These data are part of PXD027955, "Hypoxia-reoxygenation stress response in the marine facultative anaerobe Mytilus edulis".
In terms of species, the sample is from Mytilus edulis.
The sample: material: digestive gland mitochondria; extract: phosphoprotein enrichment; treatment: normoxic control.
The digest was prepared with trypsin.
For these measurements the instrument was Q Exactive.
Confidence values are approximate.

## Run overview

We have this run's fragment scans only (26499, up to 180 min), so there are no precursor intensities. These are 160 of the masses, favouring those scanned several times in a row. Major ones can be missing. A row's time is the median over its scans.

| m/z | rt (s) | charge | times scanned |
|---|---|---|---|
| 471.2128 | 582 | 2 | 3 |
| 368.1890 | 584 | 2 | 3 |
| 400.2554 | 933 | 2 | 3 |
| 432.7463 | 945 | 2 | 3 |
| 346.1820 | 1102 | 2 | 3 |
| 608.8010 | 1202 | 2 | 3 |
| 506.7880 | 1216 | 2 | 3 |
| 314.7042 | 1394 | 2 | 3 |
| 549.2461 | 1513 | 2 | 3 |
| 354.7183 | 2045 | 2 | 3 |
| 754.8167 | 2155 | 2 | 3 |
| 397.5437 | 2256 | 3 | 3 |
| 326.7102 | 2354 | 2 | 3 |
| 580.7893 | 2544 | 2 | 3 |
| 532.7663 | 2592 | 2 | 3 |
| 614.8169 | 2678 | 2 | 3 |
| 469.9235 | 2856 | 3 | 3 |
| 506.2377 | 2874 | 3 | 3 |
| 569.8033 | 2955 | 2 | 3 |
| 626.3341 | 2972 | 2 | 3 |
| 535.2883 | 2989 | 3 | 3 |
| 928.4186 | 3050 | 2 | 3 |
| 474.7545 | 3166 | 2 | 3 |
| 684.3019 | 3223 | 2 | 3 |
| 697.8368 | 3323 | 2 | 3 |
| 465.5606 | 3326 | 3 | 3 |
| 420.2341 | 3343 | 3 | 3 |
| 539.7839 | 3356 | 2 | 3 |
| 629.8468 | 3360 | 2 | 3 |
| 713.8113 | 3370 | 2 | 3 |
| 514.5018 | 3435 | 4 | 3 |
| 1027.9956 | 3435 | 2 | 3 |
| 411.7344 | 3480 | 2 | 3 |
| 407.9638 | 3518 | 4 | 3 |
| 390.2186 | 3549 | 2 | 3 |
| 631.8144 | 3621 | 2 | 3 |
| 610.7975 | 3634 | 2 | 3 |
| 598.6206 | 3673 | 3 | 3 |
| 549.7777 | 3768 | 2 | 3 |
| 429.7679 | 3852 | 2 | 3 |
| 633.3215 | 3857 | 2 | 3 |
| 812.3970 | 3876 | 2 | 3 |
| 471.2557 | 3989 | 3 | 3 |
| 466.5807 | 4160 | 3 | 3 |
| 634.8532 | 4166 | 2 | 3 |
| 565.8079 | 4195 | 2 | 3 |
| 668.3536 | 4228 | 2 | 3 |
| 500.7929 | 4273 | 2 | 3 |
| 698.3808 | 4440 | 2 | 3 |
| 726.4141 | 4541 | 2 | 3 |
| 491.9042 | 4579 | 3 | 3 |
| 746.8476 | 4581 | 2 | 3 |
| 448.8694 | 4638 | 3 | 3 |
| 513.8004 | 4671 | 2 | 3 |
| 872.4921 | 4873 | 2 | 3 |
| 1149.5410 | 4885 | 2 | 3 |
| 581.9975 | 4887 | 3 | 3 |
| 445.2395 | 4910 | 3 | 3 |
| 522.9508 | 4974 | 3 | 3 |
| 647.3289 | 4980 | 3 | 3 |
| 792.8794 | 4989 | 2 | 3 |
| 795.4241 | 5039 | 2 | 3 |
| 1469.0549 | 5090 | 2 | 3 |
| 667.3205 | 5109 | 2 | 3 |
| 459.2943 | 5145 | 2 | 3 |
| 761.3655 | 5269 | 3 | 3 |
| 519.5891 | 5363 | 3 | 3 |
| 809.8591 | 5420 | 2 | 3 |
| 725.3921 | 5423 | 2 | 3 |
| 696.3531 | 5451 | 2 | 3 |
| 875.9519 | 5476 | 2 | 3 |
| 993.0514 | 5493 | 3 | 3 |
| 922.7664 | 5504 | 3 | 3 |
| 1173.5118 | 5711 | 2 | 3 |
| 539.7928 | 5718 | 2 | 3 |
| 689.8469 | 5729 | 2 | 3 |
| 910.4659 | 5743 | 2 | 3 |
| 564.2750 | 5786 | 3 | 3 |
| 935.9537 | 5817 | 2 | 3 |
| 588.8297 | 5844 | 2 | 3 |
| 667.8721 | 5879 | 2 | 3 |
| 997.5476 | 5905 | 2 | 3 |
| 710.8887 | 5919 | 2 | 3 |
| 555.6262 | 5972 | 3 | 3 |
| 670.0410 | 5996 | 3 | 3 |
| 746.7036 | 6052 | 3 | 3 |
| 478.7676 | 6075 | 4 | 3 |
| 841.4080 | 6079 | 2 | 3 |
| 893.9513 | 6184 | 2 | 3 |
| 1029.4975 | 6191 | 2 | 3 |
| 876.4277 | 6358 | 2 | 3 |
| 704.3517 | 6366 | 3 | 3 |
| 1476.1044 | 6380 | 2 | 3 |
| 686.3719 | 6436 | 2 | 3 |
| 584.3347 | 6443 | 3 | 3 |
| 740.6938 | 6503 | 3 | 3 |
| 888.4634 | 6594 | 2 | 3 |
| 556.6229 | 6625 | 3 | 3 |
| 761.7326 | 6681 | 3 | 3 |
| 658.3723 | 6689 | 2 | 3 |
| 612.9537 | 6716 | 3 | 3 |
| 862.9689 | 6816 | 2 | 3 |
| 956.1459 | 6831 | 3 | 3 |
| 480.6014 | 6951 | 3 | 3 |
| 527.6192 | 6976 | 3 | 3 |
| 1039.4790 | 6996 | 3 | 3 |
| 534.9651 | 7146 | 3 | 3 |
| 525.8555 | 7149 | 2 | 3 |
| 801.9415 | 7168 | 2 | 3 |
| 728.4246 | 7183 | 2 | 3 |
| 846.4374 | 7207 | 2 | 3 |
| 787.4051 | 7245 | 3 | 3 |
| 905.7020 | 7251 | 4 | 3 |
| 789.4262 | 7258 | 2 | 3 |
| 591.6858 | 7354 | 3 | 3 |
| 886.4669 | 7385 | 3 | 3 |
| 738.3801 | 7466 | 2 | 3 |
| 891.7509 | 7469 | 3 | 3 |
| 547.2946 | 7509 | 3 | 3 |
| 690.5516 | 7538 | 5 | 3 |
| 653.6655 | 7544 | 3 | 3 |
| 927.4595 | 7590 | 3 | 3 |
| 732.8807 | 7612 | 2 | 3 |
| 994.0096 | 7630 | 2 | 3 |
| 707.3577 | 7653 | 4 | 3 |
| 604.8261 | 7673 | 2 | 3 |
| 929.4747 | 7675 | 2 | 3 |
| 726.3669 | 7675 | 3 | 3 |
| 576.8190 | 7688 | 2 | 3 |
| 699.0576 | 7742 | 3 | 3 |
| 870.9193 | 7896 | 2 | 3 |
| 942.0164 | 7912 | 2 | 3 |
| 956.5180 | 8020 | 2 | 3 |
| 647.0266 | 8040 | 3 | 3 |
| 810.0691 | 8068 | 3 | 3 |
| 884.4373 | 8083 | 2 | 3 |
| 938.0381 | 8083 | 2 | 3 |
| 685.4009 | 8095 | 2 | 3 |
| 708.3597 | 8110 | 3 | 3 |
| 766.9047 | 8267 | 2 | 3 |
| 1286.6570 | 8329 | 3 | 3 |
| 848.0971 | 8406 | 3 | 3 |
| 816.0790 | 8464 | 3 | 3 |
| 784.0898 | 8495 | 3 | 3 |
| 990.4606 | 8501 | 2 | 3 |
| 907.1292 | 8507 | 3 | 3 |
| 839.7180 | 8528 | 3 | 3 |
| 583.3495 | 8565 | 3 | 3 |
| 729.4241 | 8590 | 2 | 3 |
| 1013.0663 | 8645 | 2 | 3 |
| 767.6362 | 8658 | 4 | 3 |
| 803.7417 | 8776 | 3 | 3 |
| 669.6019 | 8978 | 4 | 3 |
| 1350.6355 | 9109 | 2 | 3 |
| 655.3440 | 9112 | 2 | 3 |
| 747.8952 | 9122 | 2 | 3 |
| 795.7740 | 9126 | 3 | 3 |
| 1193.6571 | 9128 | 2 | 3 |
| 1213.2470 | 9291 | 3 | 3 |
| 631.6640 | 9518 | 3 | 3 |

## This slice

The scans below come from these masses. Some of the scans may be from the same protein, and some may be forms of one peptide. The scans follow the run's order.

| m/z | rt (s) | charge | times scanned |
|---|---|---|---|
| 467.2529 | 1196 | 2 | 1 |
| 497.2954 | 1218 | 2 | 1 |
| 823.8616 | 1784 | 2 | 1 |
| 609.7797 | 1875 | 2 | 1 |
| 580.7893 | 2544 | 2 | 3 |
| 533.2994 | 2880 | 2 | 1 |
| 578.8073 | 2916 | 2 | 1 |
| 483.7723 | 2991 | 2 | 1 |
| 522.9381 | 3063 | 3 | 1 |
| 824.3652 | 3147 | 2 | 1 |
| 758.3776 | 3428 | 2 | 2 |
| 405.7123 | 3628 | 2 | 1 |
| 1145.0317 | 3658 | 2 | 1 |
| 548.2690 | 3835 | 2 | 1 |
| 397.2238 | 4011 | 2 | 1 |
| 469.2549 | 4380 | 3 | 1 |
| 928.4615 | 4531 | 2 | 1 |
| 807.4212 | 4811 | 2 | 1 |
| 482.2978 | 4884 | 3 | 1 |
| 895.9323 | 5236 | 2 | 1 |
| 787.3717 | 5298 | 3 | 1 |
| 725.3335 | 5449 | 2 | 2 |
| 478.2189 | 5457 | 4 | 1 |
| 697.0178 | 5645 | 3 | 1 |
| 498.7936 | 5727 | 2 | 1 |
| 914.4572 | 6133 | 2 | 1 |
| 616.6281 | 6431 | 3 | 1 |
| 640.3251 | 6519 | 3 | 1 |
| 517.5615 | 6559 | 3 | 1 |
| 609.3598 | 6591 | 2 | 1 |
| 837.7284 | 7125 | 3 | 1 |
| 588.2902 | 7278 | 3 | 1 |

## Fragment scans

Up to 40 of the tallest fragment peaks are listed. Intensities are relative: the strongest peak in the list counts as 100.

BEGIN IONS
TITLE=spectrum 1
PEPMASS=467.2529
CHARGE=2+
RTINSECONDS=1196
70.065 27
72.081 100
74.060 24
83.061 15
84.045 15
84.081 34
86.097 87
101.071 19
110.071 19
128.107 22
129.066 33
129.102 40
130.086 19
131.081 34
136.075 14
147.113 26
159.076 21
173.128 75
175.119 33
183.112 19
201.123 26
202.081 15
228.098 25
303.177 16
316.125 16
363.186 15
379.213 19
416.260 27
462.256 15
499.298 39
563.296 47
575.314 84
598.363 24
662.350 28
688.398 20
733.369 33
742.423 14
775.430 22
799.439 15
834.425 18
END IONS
Putative peptide: ASSINSNLK
How sure: confident, 99%
Other contenders: none
From: Uncharacterized protein (MEDL_39, A0A8S3PP26)
Matched peaks:
- 84.081: imm K-NH3
- 86.097: imm L/I
- 129.102: y1-H2O
- 130.086: y1-NH3
- 131.081: a2
- 147.113: y1
- 159.076: b2
- 228.098: b3-H2O
- 316.125: internal NSN
- 379.213: y7-H2O(2+)
- 575.314: y5
- 688.398: y6
- 775.430: y7

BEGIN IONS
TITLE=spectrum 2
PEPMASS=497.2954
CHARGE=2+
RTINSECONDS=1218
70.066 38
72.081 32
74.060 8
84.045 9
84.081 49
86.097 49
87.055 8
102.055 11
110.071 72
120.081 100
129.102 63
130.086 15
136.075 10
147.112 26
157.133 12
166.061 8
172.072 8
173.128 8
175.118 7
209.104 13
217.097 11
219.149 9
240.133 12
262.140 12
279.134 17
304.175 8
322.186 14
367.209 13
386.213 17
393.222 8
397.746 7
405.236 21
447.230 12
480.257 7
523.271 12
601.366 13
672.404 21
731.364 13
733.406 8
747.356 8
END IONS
Putative peptide: AIHALAGNVK
How sure: probable, 90%
Other contenders: none
From: Protein HTATIP2 (MEDL_58837, A0A8S3UWW6)
Matched peaks:
- 72.081: imm V
- 84.081: imm K-NH3
- 86.097: imm L/I
- 87.055: imm N
- 110.071: imm H
- 129.102: y1-H2O
- 130.086: y1-NH3
- 147.112: y1
- 157.133: a2
- 304.175: b3-H2O
- 322.186: b3
- 393.222: b4
- 405.236: y8(2+)
- 601.366: y6
- 672.404: y7

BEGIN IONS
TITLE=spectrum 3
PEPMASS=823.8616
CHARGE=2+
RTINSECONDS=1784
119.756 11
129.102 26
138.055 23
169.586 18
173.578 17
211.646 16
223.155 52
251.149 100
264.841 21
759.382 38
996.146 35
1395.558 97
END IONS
Putative peptide: HLSADSDNDDINSSR with an M+1 precursor
How sure: possible, 60%
Other contenders: none
From: NPC1 (MEDL_44549, A0A8S3TDE6), if the peptide is right
Matched peaks:
- 223.155: a2
- 251.149: b2
- 1395.558: y13

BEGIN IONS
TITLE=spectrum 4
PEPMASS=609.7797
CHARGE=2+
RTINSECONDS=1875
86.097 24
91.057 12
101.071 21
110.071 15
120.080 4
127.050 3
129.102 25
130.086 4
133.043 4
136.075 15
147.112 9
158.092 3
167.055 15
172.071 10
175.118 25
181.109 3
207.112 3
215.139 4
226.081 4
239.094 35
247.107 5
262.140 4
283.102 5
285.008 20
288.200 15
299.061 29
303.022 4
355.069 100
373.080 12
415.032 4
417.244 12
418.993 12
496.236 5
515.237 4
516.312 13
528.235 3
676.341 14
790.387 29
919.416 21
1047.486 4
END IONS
Putative peptide: GNQENC[Carbamidomethyl]VEIR
How sure: confident, 99%
Other contenders: none
From: MRC (MEDL_68372, A0A8S3VHE5)
Matched peaks:
- 86.097: imm L/I
- 101.071: imm Q
- 133.043: imm C(cam)
- 158.092: y1-NH3
- 172.071: b2
- 175.118: y1
- 283.102: b3-NH3
- 288.200: y2
- 417.244: y3
- 515.237: y8-H2O(2+)
- 516.312: y4
- 676.341: y5
- 790.387: y6
- 919.416: y7
- 1047.486: y8

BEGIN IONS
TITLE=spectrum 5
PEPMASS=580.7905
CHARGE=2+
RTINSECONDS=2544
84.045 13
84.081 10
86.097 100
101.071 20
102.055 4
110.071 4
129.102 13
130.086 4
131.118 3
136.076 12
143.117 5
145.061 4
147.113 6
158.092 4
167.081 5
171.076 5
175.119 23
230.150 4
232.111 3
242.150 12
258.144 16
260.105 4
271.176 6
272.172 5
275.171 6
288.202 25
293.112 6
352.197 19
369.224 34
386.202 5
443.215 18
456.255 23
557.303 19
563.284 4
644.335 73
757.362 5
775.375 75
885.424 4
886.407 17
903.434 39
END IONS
Putative peptide: SGIQMSTSPPR
How sure: confident, 99%
Other contenders: none
From: NDRG1 (MEDL_17547, A0A8S3R4N5)
Matched peaks:
- 84.045: imm Q-NH3
- 86.097: imm L/I
- 101.071: imm Q
- 145.061: b2
- 158.092: y1-NH3
- 175.119: y1
- 230.150: a3
- 232.111: internal QM-CO
- 242.150: internal IQ
- 258.144: b3
- 260.105: internal QM
- 272.172: y2
- 352.197: y3-NH3
- 369.224: y3
- 386.202: b4
- 443.215: y8-H2O(2+)
- 456.255: y4
- 557.303: y5
- 644.335: y6
- 757.362: y7-H2O
- 775.375: y7
- 885.424: y8-H2O
- 886.407: y8-NH3
- 903.434: y8

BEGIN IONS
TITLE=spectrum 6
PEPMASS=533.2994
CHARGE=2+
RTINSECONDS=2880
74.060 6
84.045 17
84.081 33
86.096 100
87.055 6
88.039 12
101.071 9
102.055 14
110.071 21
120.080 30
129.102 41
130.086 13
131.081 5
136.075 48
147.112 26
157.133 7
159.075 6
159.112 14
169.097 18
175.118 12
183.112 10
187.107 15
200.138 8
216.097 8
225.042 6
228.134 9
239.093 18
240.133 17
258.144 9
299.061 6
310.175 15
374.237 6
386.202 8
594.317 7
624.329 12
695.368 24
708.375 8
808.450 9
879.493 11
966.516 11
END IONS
Putative peptide: VSALATNVYK
How sure: confident, 99%
Other contenders: none
From: SPAG9 (MEDL_18121, A0A8S3R9W6)
Matched peaks:
- 74.060: imm T
- 84.081: imm K-NH3
- 86.096: imm L/I
- 87.055: imm N
- 129.102: y1-H2O
- 130.086: y1-NH3
- 131.081: internal SA-CO
- 136.075: imm Y
- 147.112: y1
- 159.075: internal SA
- 159.112: a2
- 169.097: b2-H2O
- 187.107: b2
- 216.097: internal TN
- 240.133: b3-H2O
- 258.144: b3
- 310.175: y2
- 386.202: internal ATNV
- 624.329: y5
- 695.368: y6
- 808.450: y7
- 879.493: y8
- 966.516: y9

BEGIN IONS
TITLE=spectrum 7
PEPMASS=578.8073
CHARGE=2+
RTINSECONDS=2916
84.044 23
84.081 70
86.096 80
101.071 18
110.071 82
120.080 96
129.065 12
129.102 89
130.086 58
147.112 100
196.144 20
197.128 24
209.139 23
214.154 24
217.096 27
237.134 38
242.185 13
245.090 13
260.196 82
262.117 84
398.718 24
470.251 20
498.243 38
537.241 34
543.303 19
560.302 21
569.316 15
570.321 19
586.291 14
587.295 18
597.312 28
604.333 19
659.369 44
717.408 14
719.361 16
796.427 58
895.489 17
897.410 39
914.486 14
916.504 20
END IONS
Putative peptide: FNVHVQGDLK
How sure: confident, 99%
Other contenders: none
From: NDRG1 (MEDL_17547, A0A8S3R4N5)
Matched peaks:
- 84.044: imm Q-NH3
- 84.081: imm K-NH3
- 86.096: imm L/I
- 101.071: imm Q
- 110.071: imm H
- 120.080: imm F
- 129.102: y1-H2O
- 130.086: y1-NH3
- 147.112: y1
- 209.139: internal VH-CO
- 237.134: internal VH
- 242.185: y2-H2O
- 245.090: b2-NH3
- 260.196: y2
- 262.117: b2
- 398.718: y7(2+)
- 470.251: a4
- 498.243: b4
- 560.302: y5
- 569.316: a5
- 597.312: b5
- 659.369: y6
- 796.427: y7
- 895.489: y8
- 897.410: b8

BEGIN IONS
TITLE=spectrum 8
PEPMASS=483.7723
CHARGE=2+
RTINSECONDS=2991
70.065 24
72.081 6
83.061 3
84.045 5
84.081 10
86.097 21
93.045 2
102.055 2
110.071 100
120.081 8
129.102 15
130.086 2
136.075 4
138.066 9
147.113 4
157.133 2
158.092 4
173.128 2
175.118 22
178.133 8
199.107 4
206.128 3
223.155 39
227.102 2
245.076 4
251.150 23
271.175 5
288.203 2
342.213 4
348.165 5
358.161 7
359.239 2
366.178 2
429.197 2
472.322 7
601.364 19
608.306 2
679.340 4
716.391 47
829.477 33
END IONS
Putative peptide: HLDEIALR
How sure: confident, 99%
Other contenders: none
From: Uncharacterized protein (MEDL_39, A0A8S3PP26)
Matched peaks:
- 84.045: imm E-H2O
- 86.097: imm L/I
- 102.055: imm E
- 110.071: imm H
- 158.092: y1-NH3
- 175.118: y1
- 223.155: a2
- 245.076: internal DE
- 251.150: b2
- 271.175: y2-NH3
- 288.203: y2
- 342.213: y3-NH3
- 348.165: b3-H2O
- 358.161: internal LDE
- 359.239: y3
- 366.178: b3
- 429.197: internal DEIA
- 472.322: y4
- 601.364: y5
- 608.306: b5
- 679.340: b6
- 716.391: y6
- 829.477: y7

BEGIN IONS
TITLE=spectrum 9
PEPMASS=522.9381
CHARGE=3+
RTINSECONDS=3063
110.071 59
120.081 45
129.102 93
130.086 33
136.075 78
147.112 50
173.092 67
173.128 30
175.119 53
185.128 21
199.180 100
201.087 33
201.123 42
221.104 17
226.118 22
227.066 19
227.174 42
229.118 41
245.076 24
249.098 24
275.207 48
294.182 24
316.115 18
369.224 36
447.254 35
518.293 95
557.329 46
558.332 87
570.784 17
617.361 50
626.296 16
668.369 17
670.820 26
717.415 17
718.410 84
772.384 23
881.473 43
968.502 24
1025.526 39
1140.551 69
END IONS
Putative peptide: ILAEDGSYTVAGDKK
How sure: confident, 99%
Other contenders: none
From: Uncharacterized protein (MEDL_39, A0A8S3PP26)
Matched peaks:
- 129.102: y1-H2O
- 130.086: y1-NH3
- 136.075: imm Y
- 147.112: y1
- 173.092: internal AE-CO
- 173.128: internal TV-CO
- 185.128: internal LA
- 199.180: a2
- 201.087: internal AE
- 201.123: internal TV
- 227.066: internal ED-H2O
- 227.174: b2
- 245.076: internal ED
- 275.207: y2
- 316.115: internal AED
- 447.254: y4
- 518.293: y5
- 570.784: y11(2+)
- 617.361: y6
- 626.296: y12-H2O(2+)
- 670.820: y13(2+)
- 718.410: y7
- 881.473: y8
- 968.502: y9
- 1025.526: y10
- 1140.551: y11

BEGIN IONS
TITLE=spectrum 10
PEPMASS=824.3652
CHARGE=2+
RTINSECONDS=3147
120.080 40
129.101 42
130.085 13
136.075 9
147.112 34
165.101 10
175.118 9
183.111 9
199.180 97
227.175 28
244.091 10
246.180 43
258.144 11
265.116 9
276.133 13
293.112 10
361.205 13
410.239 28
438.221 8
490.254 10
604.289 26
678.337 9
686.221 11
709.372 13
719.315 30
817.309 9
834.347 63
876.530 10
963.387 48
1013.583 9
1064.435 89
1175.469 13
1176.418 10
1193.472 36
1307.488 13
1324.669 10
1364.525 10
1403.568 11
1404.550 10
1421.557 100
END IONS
Putative peptide: LLGGNETEDDNEDVK
How sure: probable, 90%
Other contenders: none
From: Uncharacterized protein (MEDL_59668, A0A8S3UNQ8)
Matched peaks:
- 129.101: y1-H2O
- 130.085: y1-NH3
- 147.112: y1
- 199.180: a2
- 227.175: b2
- 244.091: internal NE
- 246.180: y2
- 361.205: y3
- 490.254: y4
- 604.289: y5
- 719.315: y6
- 817.309: y7-NH3
- 834.347: y7
- 963.387: y8
- 1064.435: y9
- 1175.469: y10-H2O
- 1193.472: y10
- 1364.525: y12
- 1421.557: y13

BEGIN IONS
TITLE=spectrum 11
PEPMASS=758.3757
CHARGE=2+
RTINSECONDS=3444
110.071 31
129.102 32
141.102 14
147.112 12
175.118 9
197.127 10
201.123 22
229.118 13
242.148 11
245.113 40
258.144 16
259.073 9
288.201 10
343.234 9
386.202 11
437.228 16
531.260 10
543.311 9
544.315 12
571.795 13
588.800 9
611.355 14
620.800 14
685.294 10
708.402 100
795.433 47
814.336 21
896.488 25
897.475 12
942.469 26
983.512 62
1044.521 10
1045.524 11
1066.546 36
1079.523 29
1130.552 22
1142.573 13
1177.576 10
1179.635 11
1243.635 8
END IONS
Compared with scan 5, the neutral mass is about 355.17 Da heavier. Shared peaks include scan 5's b3 and b4. Moved by the same mass: scan 5's y7 to 1130.552 (y10 here).
Putative peptide: SGIQM[Oxidation]STSPPRIPE
How sure: confident, 99%
Other contenders: none
From: NDRG1 (MEDL_17547, A0A8S3R4N5)
Matched peaks:
- 242.148: internal IQ
- 245.113: y2
- 258.144: b3
- 386.202: b4
- 611.355: y5
- 620.800: y11-H2O(2+)
- 708.402: y6
- 795.433: y7
- 896.488: y8
- 983.512: y9
- 1066.546: y10-CH4SO
- 1130.552: y10

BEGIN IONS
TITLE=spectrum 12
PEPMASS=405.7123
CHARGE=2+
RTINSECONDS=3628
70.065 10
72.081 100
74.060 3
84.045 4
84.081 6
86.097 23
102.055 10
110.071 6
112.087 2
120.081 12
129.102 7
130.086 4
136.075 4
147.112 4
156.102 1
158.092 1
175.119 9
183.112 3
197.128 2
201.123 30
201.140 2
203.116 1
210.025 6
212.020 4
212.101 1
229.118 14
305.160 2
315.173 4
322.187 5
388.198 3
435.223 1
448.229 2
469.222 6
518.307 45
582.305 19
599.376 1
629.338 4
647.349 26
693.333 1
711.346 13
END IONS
Putative peptide: no peptide assigned

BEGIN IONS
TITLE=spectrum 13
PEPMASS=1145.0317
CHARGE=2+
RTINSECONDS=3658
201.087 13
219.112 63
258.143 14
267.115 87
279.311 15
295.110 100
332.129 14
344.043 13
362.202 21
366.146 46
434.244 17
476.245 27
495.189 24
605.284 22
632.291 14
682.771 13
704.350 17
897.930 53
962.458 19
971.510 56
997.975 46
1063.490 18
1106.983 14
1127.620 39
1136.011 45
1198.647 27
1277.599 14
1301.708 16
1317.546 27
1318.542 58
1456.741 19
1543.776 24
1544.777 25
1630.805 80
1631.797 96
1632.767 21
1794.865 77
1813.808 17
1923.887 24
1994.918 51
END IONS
Putative peptide: YMAEYSSEEARPGIVENSQK with an M+1 precursor
How sure: probable, 90%
Other contenders: none
From: YWHAB_Q_Z (MEDL_42393, A0A8S3TGS3)
Matched peaks:
- 201.087: internal AE
- 258.143: y2-NH3
- 267.115: a2
- 295.110: b2
- 332.129: internal MAE
- 362.202: y3
- 366.146: b3
- 476.245: y4
- 495.189: b4
- 605.284: y5
- 704.350: y6
- 971.510: y9
- 1127.620: y10
- 1136.011: parent-NH3(2+)
- 1198.647: y11
- 1317.546: b11
- 1318.542: b11 iso1
- 1456.741: y13
- 1543.776: y14
- 1544.777: y14 iso1
- 1630.805: y15
- 1631.797: y15 iso1

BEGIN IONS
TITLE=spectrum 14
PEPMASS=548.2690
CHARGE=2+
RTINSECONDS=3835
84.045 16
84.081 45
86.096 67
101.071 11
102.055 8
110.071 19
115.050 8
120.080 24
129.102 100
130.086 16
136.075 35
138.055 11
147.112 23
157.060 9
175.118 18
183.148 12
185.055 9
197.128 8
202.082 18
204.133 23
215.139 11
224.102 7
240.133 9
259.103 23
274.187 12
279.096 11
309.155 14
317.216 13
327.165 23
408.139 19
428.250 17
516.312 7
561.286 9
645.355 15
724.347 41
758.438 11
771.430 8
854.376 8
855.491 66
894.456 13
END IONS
Putative peptide: SNGIYDEIGK
How sure: confident, 99%
Other contenders: none
From: Uncharacterized protein (MEDL_59668, A0A8S3UNQ8)
Matched peaks:
- 84.045: imm E-H2O
- 84.081: imm K-NH3
- 86.096: imm L/I
- 102.055: imm E
- 129.102: y1-H2O
- 130.086: y1-NH3
- 136.075: imm Y
- 147.112: y1
- 185.055: b2-NH3
- 202.082: b2
- 204.133: y2
- 259.103: b3
- 317.216: y3
- 408.139: internal YDE
- 428.250: y4-H2O
- 561.286: y5
- 724.347: y6
- 894.456: y8

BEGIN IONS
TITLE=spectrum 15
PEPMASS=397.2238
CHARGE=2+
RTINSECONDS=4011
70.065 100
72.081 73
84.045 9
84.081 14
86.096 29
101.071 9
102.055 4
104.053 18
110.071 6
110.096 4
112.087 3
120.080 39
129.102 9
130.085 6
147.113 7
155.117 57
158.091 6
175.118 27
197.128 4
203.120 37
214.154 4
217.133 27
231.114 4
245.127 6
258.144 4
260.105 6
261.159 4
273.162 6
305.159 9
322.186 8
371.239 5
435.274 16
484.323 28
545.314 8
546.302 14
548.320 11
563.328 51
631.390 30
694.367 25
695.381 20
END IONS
Putative peptide: VMFVAAR
How sure: unlikely, 15%
Other contenders: SLGFLEK, unlikely, 10%
Different peptides fit this precursor.
Matched peaks (first sequence):
- 72.081: imm V
- 104.053: imm M
- 112.087: imm R-NH3
- 120.080: imm F
- 158.091: y1-NH3
- 175.118: y1
- 203.120: a2
- 231.114: b2
- 546.302: y5-NH3
- 563.328: y5
- 694.367: y6

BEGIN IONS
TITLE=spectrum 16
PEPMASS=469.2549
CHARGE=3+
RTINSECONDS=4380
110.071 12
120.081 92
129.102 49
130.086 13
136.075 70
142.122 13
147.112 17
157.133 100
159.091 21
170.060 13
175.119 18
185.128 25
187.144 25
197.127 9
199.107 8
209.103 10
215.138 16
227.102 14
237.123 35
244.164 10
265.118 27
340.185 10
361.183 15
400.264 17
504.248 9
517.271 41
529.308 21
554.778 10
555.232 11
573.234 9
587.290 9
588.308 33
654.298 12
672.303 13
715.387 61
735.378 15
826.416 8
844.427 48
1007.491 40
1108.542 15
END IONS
Putative peptide: AILTYEWERPK
How sure: confident, 99%
Other contenders: none
From: Protein NATD1 (MEDL_37163, A0A8S3SWA7)
Matched peaks:
- 129.102: y1-H2O
- 130.086: y1-NH3
- 136.075: imm Y
- 147.112: y1
- 157.133: a2
- 159.091: imm W
- 185.128: b2
- 187.144: internal LT-CO
- 197.127: internal LT-H2O
- 215.138: internal LT
- 237.123: internal TY-CO
- 244.164: y2
- 265.118: internal TY
- 400.264: y3
- 504.248: y7(2+)
- 529.308: y4
- 554.778: y8(2+)
- 715.387: y5
- 826.416: y6-H2O
- 844.427: y6
- 1007.491: y7
- 1108.542: y8

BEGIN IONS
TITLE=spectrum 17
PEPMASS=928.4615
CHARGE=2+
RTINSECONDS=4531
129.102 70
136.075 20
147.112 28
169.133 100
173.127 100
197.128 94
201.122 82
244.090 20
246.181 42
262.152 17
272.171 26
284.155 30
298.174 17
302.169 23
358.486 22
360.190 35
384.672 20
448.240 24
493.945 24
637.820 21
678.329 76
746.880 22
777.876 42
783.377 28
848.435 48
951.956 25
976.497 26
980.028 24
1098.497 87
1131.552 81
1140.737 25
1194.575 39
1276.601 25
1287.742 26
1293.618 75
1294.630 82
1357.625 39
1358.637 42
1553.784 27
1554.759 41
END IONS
Putative peptide: SLTPVYAM[Oxidation]QGITESDVK with an M+1 precursor
How sure: confident, 99%
Other contenders: none
From: CTNND2 (MEDL_15196, A0A8S3QY90)
Matched peaks:
- 129.102: y1-H2O
- 136.075: imm Y
- 147.112: y1
- 173.127: a2
- 201.122: b2
- 246.181: y2
- 284.155: b3-H2O
- 298.174: internal TPV
- 302.169: b3
- 360.190: internal PVY
- 448.240: y4
- 678.329: y6
- 848.435: y8
- 976.497: y9
- 1194.575: y11
- 1357.625: y12
- 1358.637: y12 iso1

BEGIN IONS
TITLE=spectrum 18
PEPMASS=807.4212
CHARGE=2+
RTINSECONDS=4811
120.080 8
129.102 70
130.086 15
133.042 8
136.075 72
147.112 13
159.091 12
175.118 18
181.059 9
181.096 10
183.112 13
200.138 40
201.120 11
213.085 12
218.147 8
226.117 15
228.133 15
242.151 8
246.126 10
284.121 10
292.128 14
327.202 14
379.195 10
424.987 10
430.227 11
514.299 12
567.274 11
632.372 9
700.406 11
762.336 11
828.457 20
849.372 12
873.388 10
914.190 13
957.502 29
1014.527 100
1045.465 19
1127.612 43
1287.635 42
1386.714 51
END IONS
Putative peptide: QVVC[Carbamidomethyl]IGEGAGANIVAR
How sure: confident, 99%
Other contenders: none
From: NDRG1 (MEDL_17547, A0A8S3R4N5)
Matched peaks:
- 133.042: imm C(cam)
- 175.118: y1
- 200.138: a2
- 228.133: b2
- 327.202: b3
- 700.406: y7
- 828.457: y9
- 957.502: y10
- 1014.527: y11
- 1127.612: y12
- 1287.635: y13
- 1386.714: y14

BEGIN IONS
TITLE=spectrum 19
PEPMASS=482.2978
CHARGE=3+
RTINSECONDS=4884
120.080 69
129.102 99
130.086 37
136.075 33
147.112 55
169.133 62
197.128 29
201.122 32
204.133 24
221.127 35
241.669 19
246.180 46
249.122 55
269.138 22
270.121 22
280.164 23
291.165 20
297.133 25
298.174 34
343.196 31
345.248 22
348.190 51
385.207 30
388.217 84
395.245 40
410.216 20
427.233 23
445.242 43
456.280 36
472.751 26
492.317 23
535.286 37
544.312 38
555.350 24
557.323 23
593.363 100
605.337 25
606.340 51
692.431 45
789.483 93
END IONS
Putative peptide: VKDIVTPVTFVVK
How sure: confident, 99%
Other contenders: none
From: Uncharacterized protein (MEDL_39, A0A8S3PP26)
Matched peaks:
- 120.080: imm F
- 129.102: y1-H2O
- 130.086: y1-NH3
- 147.112: y1
- 246.180: y2
- 280.164: internal VTP-H2O
- 298.174: internal VTP
- 343.196: b3
- 345.248: y3
- 348.190: internal VTF
- 395.245: y7(2+)
- 445.242: internal PVTF
- 456.280: b4
- 492.317: y4
- 544.312: internal PVTFV
- 555.350: b5
- 593.363: y5
- 692.431: y6
- 789.483: y7

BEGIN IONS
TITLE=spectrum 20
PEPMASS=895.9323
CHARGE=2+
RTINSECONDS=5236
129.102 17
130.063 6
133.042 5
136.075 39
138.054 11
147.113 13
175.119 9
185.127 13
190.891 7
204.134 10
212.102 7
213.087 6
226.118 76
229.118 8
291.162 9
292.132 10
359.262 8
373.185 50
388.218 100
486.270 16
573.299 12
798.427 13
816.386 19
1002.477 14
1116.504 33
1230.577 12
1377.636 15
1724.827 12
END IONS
Putative peptide: STPQFINWDQGQPSGK with an M+1 precursor
How sure: probable, 90%
Other contenders: STPQFIN[Deamidated]WDQGQPSGK, unlikely, 5%
The 1 Da shift has two readings: isotope or deamidation.
From: MRC (MEDL_68372, A0A8S3VHE5)
Matched peaks (first sequence):
- 129.102: y1-H2O
- 147.113: y1
- 204.134: y2
- 291.162: y3
- 373.185: internal PQF
- 388.218: y4
- 486.270: internal PQFI
- 573.299: y6
- 816.386: y8
- 1116.504: y10

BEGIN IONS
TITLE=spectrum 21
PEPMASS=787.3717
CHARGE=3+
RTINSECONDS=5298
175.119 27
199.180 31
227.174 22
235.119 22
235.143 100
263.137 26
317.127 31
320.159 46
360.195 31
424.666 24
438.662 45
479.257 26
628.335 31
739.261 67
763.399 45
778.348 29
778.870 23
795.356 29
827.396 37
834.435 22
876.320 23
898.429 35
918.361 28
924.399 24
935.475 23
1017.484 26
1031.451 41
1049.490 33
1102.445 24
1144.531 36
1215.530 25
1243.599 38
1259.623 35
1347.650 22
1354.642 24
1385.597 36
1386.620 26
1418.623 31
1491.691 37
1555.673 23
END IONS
Putative peptide: VYGVC[Carbamidomethyl]LIHC[Carbamidomethyl]TGTTAGFM[Oxidation]ESLK
How sure: probable, 90%
Other contenders: none
From: NDRG1 (MEDL_17547, A0A8S3R4N5)
Matched peaks:
- 235.143: a2
- 263.137: b2
- 317.127: internal GVC[Carbamidomethyl]
- 320.159: b3
- 763.399: y7-CH4SO
- 778.348: y14(2+)
- 827.396: y7
- 834.435: y8-CH4SO
- 898.429: y8
- 935.475: y9-CH4SO
- 1017.484: y19-CH4SO(2+)
- 1049.490: y19(2+)
- 1418.623: y13
- 1491.691: y14-CH4SO
- 1555.673: y14

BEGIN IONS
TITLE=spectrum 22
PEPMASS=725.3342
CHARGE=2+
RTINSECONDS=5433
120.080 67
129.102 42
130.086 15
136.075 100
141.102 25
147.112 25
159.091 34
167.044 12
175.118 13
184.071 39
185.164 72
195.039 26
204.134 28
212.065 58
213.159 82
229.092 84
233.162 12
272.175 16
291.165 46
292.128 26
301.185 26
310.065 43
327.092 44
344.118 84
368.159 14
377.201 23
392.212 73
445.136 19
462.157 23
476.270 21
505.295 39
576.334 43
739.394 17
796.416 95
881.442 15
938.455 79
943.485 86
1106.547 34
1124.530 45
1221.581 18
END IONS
Putative peptide: NNDYFGYALTSGK
How sure: confident, 99%
Other contenders: none
From: Uncharacterized protein (MEDL_39, A0A8S3PP26)
Matched peaks:
- 120.080: imm F
- 129.102: y1-H2O
- 130.086: y1-NH3
- 136.075: imm Y
- 147.112: y1
- 204.134: y2
- 212.065: b2-NH3
- 229.092: b2
- 291.165: y3
- 292.128: internal GYA
- 327.092: b3-NH3
- 344.118: b3
- 368.159: internal YFG
- 392.212: y4
- 505.295: y5
- 576.334: y6
- 739.394: y7
- 796.416: y8
- 943.485: y9
- 1106.547: y10
- 1221.581: y11
Looks chimeric with: LVIWGGNAYVTEK/2 at m/z 725.39, with b2 213.159, y3 377.201, y4 476.270, y9 938.455, y10 1124.530

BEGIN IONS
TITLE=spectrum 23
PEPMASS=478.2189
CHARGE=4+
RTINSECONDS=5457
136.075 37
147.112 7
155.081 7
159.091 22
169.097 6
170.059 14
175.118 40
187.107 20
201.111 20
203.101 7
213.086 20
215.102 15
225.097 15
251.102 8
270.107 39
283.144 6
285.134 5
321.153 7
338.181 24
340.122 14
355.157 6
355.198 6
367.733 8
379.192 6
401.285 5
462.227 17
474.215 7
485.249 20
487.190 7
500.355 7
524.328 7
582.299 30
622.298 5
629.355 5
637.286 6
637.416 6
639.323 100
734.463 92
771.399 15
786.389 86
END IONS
Putative peptide: TEKDYFDSHFGPFYR with an M+1 precursor
How sure: confident, 99%
Other contenders: none
From: NPC1 (MEDL_44549, A0A8S3TDE6)
Matched peaks:
- 136.075: imm Y
- 155.081: internal GP
- 175.118: y1
- 203.101: a2
- 213.086: b2-H2O
- 225.097: internal SH
- 283.144: y4-NH3(2+)
- 285.134: internal HF
- 321.153: y2-NH3
- 338.181: y2
- 340.122: internal DSH
- 462.227: y7(2+)
- 474.215: b4
- 485.249: y3
- 487.190: internal FDSH
- 582.299: y4
- 622.298: y5-NH3
- 637.286: b5
- 639.323: y5
- 786.389: y6

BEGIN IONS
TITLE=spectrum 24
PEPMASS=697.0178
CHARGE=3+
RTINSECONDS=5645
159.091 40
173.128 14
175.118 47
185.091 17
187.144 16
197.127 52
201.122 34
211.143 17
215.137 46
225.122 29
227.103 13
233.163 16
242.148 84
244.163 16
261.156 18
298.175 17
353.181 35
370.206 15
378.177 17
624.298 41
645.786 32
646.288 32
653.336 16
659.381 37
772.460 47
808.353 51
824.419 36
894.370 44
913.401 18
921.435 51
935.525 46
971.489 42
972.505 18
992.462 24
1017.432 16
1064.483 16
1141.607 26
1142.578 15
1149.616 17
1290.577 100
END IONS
Putative peptide: TTIQLQLPEGISHYEAC[Carbamidomethyl]K with an M+1 precursor
How sure: likely, 80%
Other contenders: none
From: MAP3K7IP1 (MEDL_47648, A0A8S3TMV6), if the peptide is right
Matched peaks:
- 185.091: b2-H2O
- 298.175: b3-H2O
- 370.206: internal QLQ
- 378.177: y3
- 645.786: y11(2+)
- 646.288: y11(2+) iso1
- 894.370: y7
- 971.489: b17(2+)
- 1064.483: y9
- 1290.577: y11

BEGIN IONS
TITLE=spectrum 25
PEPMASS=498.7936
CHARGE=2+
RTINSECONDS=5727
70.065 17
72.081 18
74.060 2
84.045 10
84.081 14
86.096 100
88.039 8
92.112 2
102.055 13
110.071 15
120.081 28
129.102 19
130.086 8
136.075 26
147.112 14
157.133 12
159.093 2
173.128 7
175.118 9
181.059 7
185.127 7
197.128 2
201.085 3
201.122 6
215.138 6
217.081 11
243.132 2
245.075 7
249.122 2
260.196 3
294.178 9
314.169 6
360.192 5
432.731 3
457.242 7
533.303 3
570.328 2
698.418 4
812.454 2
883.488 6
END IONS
Putative peptide: LAEILYFK
How sure: confident, 99%
Other contenders: none
From: Transmembrane protein 135 (MEDL_57046, A0A8S3URI7)
Matched peaks:
- 84.045: imm E-H2O
- 84.081: imm K-NH3
- 86.096: imm L/I
- 102.055: imm E
- 120.081: imm F
- 129.102: y1-H2O
- 130.086: y1-NH3
- 136.075: imm Y
- 147.112: y1
- 157.133: a2
- 185.127: b2
- 201.085: internal AE
- 215.138: internal EI-CO
- 243.132: internal EI
- 294.178: y2
- 314.169: b3
- 457.242: y3
- 570.328: y4
- 812.454: y6
- 883.488: y7

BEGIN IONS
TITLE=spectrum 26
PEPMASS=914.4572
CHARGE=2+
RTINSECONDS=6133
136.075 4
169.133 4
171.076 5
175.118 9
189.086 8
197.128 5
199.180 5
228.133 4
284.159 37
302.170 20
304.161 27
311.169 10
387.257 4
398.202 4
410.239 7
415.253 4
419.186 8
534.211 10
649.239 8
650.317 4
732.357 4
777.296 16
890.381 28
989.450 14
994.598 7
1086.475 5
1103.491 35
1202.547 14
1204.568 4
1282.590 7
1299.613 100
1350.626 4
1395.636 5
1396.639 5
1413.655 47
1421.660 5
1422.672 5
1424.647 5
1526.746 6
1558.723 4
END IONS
Putative peptide: TSLINPVNVIQDDDER
How sure: confident, 99%
Other contenders: none
From: Uncharacterized protein (MEDL_39, A0A8S3PP26)
Matched peaks:
- 169.133: internal PV-CO
- 171.076: b2-H2O
- 175.118: y1
- 189.086: b2
- 197.128: internal PV
- 228.133: internal IN
- 284.159: b3-H2O
- 302.170: b3
- 304.161: y2
- 311.169: internal NPV
- 387.257: a4
- 410.239: internal PVNV
- 415.253: b4
- 419.186: y3
- 534.211: y4
- 649.239: y5
- 650.317: y11(2+)
- 777.296: y6
- 890.381: y7
- 989.450: y8
- 1086.475: y9-NH3
- 1103.491: y9
- 1202.547: y10
- 1282.590: y11-NH3
- 1299.613: y11
- 1395.636: y12-H2O
- 1396.639: y12-NH3
- 1413.655: y12
- 1526.746: y13

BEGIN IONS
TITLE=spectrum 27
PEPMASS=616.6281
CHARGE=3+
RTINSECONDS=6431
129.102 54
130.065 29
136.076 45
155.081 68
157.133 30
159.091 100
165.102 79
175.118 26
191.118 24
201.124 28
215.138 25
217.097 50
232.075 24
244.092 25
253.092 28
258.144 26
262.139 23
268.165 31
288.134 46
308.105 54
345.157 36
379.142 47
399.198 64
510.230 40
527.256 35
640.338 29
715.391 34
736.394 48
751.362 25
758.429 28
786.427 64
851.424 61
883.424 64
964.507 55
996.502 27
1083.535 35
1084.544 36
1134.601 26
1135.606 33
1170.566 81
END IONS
Putative peptide: FC[Carbamidomethyl]ALWSSLDQLQHDK
How sure: confident, 99%
Other contenders: none
From: protein-tyrosine-phosphatase (MEDL_35517, A0A8S3SVN4)
Matched peaks:
- 129.102: y1-H2O
- 159.091: imm W
- 262.139: y2
- 308.105: b2
- 345.157: internal C[Carbamidomethyl]AL
- 379.142: b3
- 399.198: y3
- 510.230: y4-NH3
- 527.256: y4
- 640.338: y5
- 751.362: y6-NH3
- 883.424: y7
- 996.502: y8
- 1083.535: y9
- 1084.544: y9 iso1
- 1170.566: y10

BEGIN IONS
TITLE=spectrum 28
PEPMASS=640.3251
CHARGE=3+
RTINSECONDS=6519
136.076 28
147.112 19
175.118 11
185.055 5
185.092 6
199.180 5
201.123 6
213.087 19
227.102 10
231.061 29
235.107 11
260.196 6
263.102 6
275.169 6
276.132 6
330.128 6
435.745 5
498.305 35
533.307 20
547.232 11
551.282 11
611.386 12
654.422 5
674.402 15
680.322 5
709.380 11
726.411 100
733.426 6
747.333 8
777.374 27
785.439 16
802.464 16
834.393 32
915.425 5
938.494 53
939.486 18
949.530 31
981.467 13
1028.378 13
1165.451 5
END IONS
Putative peptide: RIIDLDPDFGPEFEQK
How sure: confident, 99%
Other contenders: none
From: Protein HTATIP2 (MEDL_58837, A0A8S3UWW6)
Matched peaks:
- 147.112: y1
- 185.092: internal DP-CO
- 213.087: internal DP
- 227.102: internal PE
- 235.107: internal DF-CO
- 263.102: internal DF
- 275.169: y2
- 498.305: b4
- 551.282: y4
- 611.386: b5
- 680.322: y5
- 709.380: b6-NH3
- 726.411: b6
- 777.374: y6
- 834.393: y7
- 938.494: b8
- 981.467: y8

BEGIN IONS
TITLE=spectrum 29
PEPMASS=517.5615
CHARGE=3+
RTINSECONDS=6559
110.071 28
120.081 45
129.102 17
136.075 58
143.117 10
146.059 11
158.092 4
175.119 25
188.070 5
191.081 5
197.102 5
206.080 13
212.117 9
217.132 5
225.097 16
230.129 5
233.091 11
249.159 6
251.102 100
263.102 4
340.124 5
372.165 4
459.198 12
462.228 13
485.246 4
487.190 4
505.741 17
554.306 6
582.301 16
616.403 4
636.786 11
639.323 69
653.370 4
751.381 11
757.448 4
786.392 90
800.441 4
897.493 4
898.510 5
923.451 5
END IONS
Putative peptide: DYFDSHFGPFYR
How sure: confident, 99%
Other contenders: none
From: NPC1 (MEDL_44549, A0A8S3TDE6)
Matched peaks:
- 110.071: imm H
- 120.081: imm F
- 136.075: imm Y
- 158.092: y1-NH3
- 175.119: y1
- 197.102: internal SH-CO
- 225.097: internal SH
- 251.102: a2
- 263.102: internal FD
- 340.124: internal DSH
- 372.165: internal SHF
- 462.228: y7(2+)
- 485.246: y3
- 487.190: internal FDSH
- 505.741: y8(2+)
- 582.301: y4
- 636.786: y10(2+)
- 639.323: y5
- 786.392: y6
- 923.451: y7

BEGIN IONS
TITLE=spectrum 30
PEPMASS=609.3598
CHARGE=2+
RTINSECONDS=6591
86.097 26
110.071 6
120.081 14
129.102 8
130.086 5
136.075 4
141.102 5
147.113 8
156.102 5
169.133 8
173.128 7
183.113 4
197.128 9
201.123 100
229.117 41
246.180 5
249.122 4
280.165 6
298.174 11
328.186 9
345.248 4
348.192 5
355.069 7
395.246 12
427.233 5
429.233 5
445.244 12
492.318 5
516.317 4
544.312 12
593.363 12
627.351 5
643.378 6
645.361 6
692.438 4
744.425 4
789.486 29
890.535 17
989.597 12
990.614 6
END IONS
Against scan 19, this peptide measures about 227.17 Da lighter. The peaks in common include scan 19's y1, y2, y3, y4, y5, y6, y7 and y7(2+). Moved by the same mass: that scan's b4 to 229.117 (b2 here), b5 to 328.186 (b3 here).
Putative peptide: DIVTPVTFVVK
How sure: confident, 99%
Other contenders: none
From: Uncharacterized protein (MEDL_39, A0A8S3PP26)
Matched peaks:
- 86.097: imm L/I
- 120.081: imm F
- 129.102: y1-H2O
- 130.086: y1-NH3
- 147.113: y1
- 169.133: internal PV-CO
- 197.128: internal PV
- 201.123: a2
- 229.117: b2
- 246.180: y2
- 249.122: internal TF
- 280.165: internal VTP-H2O
- 298.174: internal VTP
- 328.186: b3
- 345.248: y3
- 348.192: internal VTF
- 395.246: y7(2+)
- 429.233: b4
- 445.244: internal PVTF
- 492.318: y4
- 544.312: internal PVTFV
- 593.363: y5
- 643.378: internal PVTFVV
- 692.438: y6
- 789.486: y7
- 890.535: y8
- 989.597: y9

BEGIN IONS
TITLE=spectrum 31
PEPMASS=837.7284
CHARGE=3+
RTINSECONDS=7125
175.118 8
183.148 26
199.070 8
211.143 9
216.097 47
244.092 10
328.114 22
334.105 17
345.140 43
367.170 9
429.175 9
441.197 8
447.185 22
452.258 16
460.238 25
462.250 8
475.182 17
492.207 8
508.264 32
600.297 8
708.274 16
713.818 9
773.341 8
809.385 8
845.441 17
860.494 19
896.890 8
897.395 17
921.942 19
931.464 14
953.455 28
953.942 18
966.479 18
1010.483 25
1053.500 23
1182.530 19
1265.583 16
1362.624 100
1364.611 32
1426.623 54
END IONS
Putative peptide: TNEFILTQHPM[Oxidation]ESTIEDFWR with an M+1 precursor
How sure: probable, 85%
Other contenders: TNEFILTQ[Deamidated]HPM[Oxidation]ESTIEDFWR, unlikely, 15%
The 1 Da shift has two readings: isotope or deamidation.
From: protein-tyrosine-phosphatase (MEDL_35517, A0A8S3SVN4)
Matched peaks (first sequence):
- 175.118: y1
- 199.070: b2-NH3
- 216.097: b2
- 244.092: internal NE
- 328.114: b3-NH3
- 345.140: b3
- 367.170: internal TQH
- 475.182: b4-NH3
- 492.207: b4
- 508.264: y3
- 713.818: y11(2+)
- 773.341: y12-H2O(2+)
- 896.890: y14(2+)
- 897.395: y14(2+) iso1
- 953.455: y15(2+)
- 966.479: y7
- 1053.500: y8
- 1182.530: y9
- 1265.583: y10-CH4SO
- 1362.624: y11-CH4SO
- 1426.623: y11

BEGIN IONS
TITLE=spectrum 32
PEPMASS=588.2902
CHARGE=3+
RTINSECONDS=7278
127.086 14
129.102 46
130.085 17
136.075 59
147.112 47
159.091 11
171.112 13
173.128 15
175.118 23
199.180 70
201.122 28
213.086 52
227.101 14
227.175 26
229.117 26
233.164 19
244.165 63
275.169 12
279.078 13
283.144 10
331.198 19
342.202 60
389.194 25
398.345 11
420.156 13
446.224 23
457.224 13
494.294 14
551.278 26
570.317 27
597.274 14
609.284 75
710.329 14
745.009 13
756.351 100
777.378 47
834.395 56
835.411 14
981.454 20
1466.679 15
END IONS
Compared with scan 28, the neutral mass is about 156.10 Da lighter. Shared peaks include that scan's y1, y2, y4, y6, y7 and y8. Shifted by that mass: that scan's b4 to 342.202 (b3 here), b6 to 570.317 (b5 here).
Putative peptide: IIDLDPDFGPEFEQK
How sure: confident, 99%
Other contenders: none
From: Protein HTATIP2 (MEDL_58837, A0A8S3UWW6)
Matched peaks:
- 129.102: y1-H2O
- 130.085: y1-NH3
- 147.112: y1
- 199.180: a2
- 227.175: b2
- 275.169: y2
- 342.202: b3
- 389.194: y6(2+)
- 551.278: y4
- 570.317: b5
- 597.274: y10(2+)
- 777.378: y6
- 834.395: y7
- 981.454: y8

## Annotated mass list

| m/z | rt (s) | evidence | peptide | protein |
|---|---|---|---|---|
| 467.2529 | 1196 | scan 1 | ASSINSNLK | Uncharacterized protein (A0A8S3PP26) |
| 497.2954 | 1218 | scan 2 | AIHALAGNVK | Protein HTATIP2 (A0A8S3UWW6) |
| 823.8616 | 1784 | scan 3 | HLSADSDNDDINSSR with an M+1 precursor (uncertain) | NPC1 (A0A8S3TDE6), if the peptide is right |
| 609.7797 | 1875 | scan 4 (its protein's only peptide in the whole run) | GNQENC[Carbamidomethyl]VEIR | MRC (A0A8S3VHE5) (rests on one peptide) |
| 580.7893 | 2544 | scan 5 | SGIQMSTSPPR | NDRG1 (A0A8S3R4N5) |
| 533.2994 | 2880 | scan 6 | VSALATNVYK | SPAG9 (A0A8S3R9W6) |
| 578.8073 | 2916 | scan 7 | FNVHVQGDLK | NDRG1 (A0A8S3R4N5) |
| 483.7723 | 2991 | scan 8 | HLDEIALR | Uncharacterized protein (A0A8S3PP26) |
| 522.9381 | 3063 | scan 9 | ILAEDGSYTVAGDKK | Uncharacterized protein (A0A8S3PP26) |
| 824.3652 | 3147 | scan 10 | LLGGNETEDDNEDVK | Uncharacterized protein (A0A8S3UNQ8) |
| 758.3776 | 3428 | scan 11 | SGIQM[Oxidation]STSPPRIPE | NDRG1 (A0A8S3R4N5) |
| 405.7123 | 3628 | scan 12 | unknown | - |
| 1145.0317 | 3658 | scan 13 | YMAEYSSEEARPGIVENSQK with an M+1 precursor | YWHAB_Q_Z (A0A8S3TGS3) |
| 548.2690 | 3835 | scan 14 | SNGIYDEIGK | Uncharacterized protein (A0A8S3UNQ8) |
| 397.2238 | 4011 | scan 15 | VMFVAAR (only a guess) | - |
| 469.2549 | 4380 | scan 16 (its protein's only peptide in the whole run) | AILTYEWERPK | Protein NATD1 (A0A8S3SWA7) (rests on one peptide) |
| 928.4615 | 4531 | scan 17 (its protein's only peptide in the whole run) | SLTPVYAM[Oxidation]QGITESDVK with an M+1 precursor | CTNND2 (A0A8S3QY90) (rests on one peptide) |
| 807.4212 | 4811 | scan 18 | QVVC[Carbamidomethyl]IGEGAGANIVAR | NDRG1 (A0A8S3R4N5) |
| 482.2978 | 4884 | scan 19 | VKDIVTPVTFVVK | Uncharacterized protein (A0A8S3PP26) |
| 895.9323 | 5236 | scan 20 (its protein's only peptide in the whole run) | STPQFINWDQGQPSGK with an M+1 precursor | MRC (A0A8S3VHE5) (rests on one peptide) |
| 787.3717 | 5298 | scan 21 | VYGVC[Carbamidomethyl]LIHC[Carbamidomethyl]TGTTAGFM[Oxidation]ESLK | NDRG1 (A0A8S3R4N5) |
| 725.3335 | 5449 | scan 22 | NNDYFGYALTSGK | Uncharacterized protein (A0A8S3PP26) |
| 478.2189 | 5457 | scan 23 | TEKDYFDSHFGPFYR with an M+1 precursor | NPC1 (A0A8S3TDE6) |
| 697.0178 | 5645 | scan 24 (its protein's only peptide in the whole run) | TTIQLQLPEGISHYEAC[Carbamidomethyl]K with an M+1 precursor (uncertain) | MAP3K7IP1 (A0A8S3TMV6), if the peptide is right (rests on one peptide) |
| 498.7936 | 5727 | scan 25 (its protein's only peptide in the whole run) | LAEILYFK | Transmembrane protein 135 (A0A8S3URI7) (rests on one peptide) |
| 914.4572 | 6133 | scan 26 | TSLINPVNVIQDDDER | Uncharacterized protein (A0A8S3PP26) |
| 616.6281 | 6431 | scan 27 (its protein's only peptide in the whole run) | FC[Carbamidomethyl]ALWSSLDQLQHDK | protein-tyrosine-phosphatase (A0A8S3SVN4) (rests on one peptide) |
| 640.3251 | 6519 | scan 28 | RIIDLDPDFGPEFEQK | Protein HTATIP2 (A0A8S3UWW6) |
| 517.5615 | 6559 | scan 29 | DYFDSHFGPFYR | NPC1 (A0A8S3TDE6) |
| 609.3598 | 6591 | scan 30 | DIVTPVTFVVK | Uncharacterized protein (A0A8S3PP26) |
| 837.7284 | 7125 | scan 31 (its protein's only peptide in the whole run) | TNEFILTQHPM[Oxidation]ESTIEDFWR with an M+1 precursor | protein-tyrosine-phosphatase (A0A8S3SVN4) (rests on one peptide) |
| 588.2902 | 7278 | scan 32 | IIDLDPDFGPEFEQK | Protein HTATIP2 (A0A8S3UWW6) |

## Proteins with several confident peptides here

- Scans 1, 8, 9, 19, 22, 26 and 30: 7 peptides of Uncharacterized protein (MEDL_39, A0A8S3PP26). These scans cover residues 65-77, 251-259, 307-322, 362-376, 399-411 and 831-838 of its 898 residues.
- Scans 2, 28 and 32: 3 peptides of Protein HTATIP2 (MEDL_58837, A0A8S3UWW6). These scans cover residues 97-112 and 273-282 of its 298 residues.
- Scans 4 and 20: 2 peptides of MRC (MEDL_68372, A0A8S3VHE5). These scans cover residues 1158-1173 and 1177-1186 of its 1363 residues.
- Scans 5, 7, 11, 18 and 21: 5 peptides of NDRG1 (MEDL_17547, A0A8S3R4N5). These scans cover residues 22-31, 110-125, 134-154 and 353-366 of its 366 residues.
- Scans 10 and 14: 2 peptides of Uncharacterized protein (MEDL_59668, A0A8S3UNQ8). These scans cover residues 163-172 and 227-241 of its 289 residues.
- Scans 23 and 29: 2 peptides of NPC1 (MEDL_44549, A0A8S3TDE6). These scans cover residues 432-446 of its 1317 residues. Scan 3 may belong here too.
- Scans 27 and 31: 2 peptides of protein-tyrosine-phosphatase (MEDL_35517, A0A8S3SVN4). These scans cover residues 1004-1023 and 1175-1189 of its 1287 residues.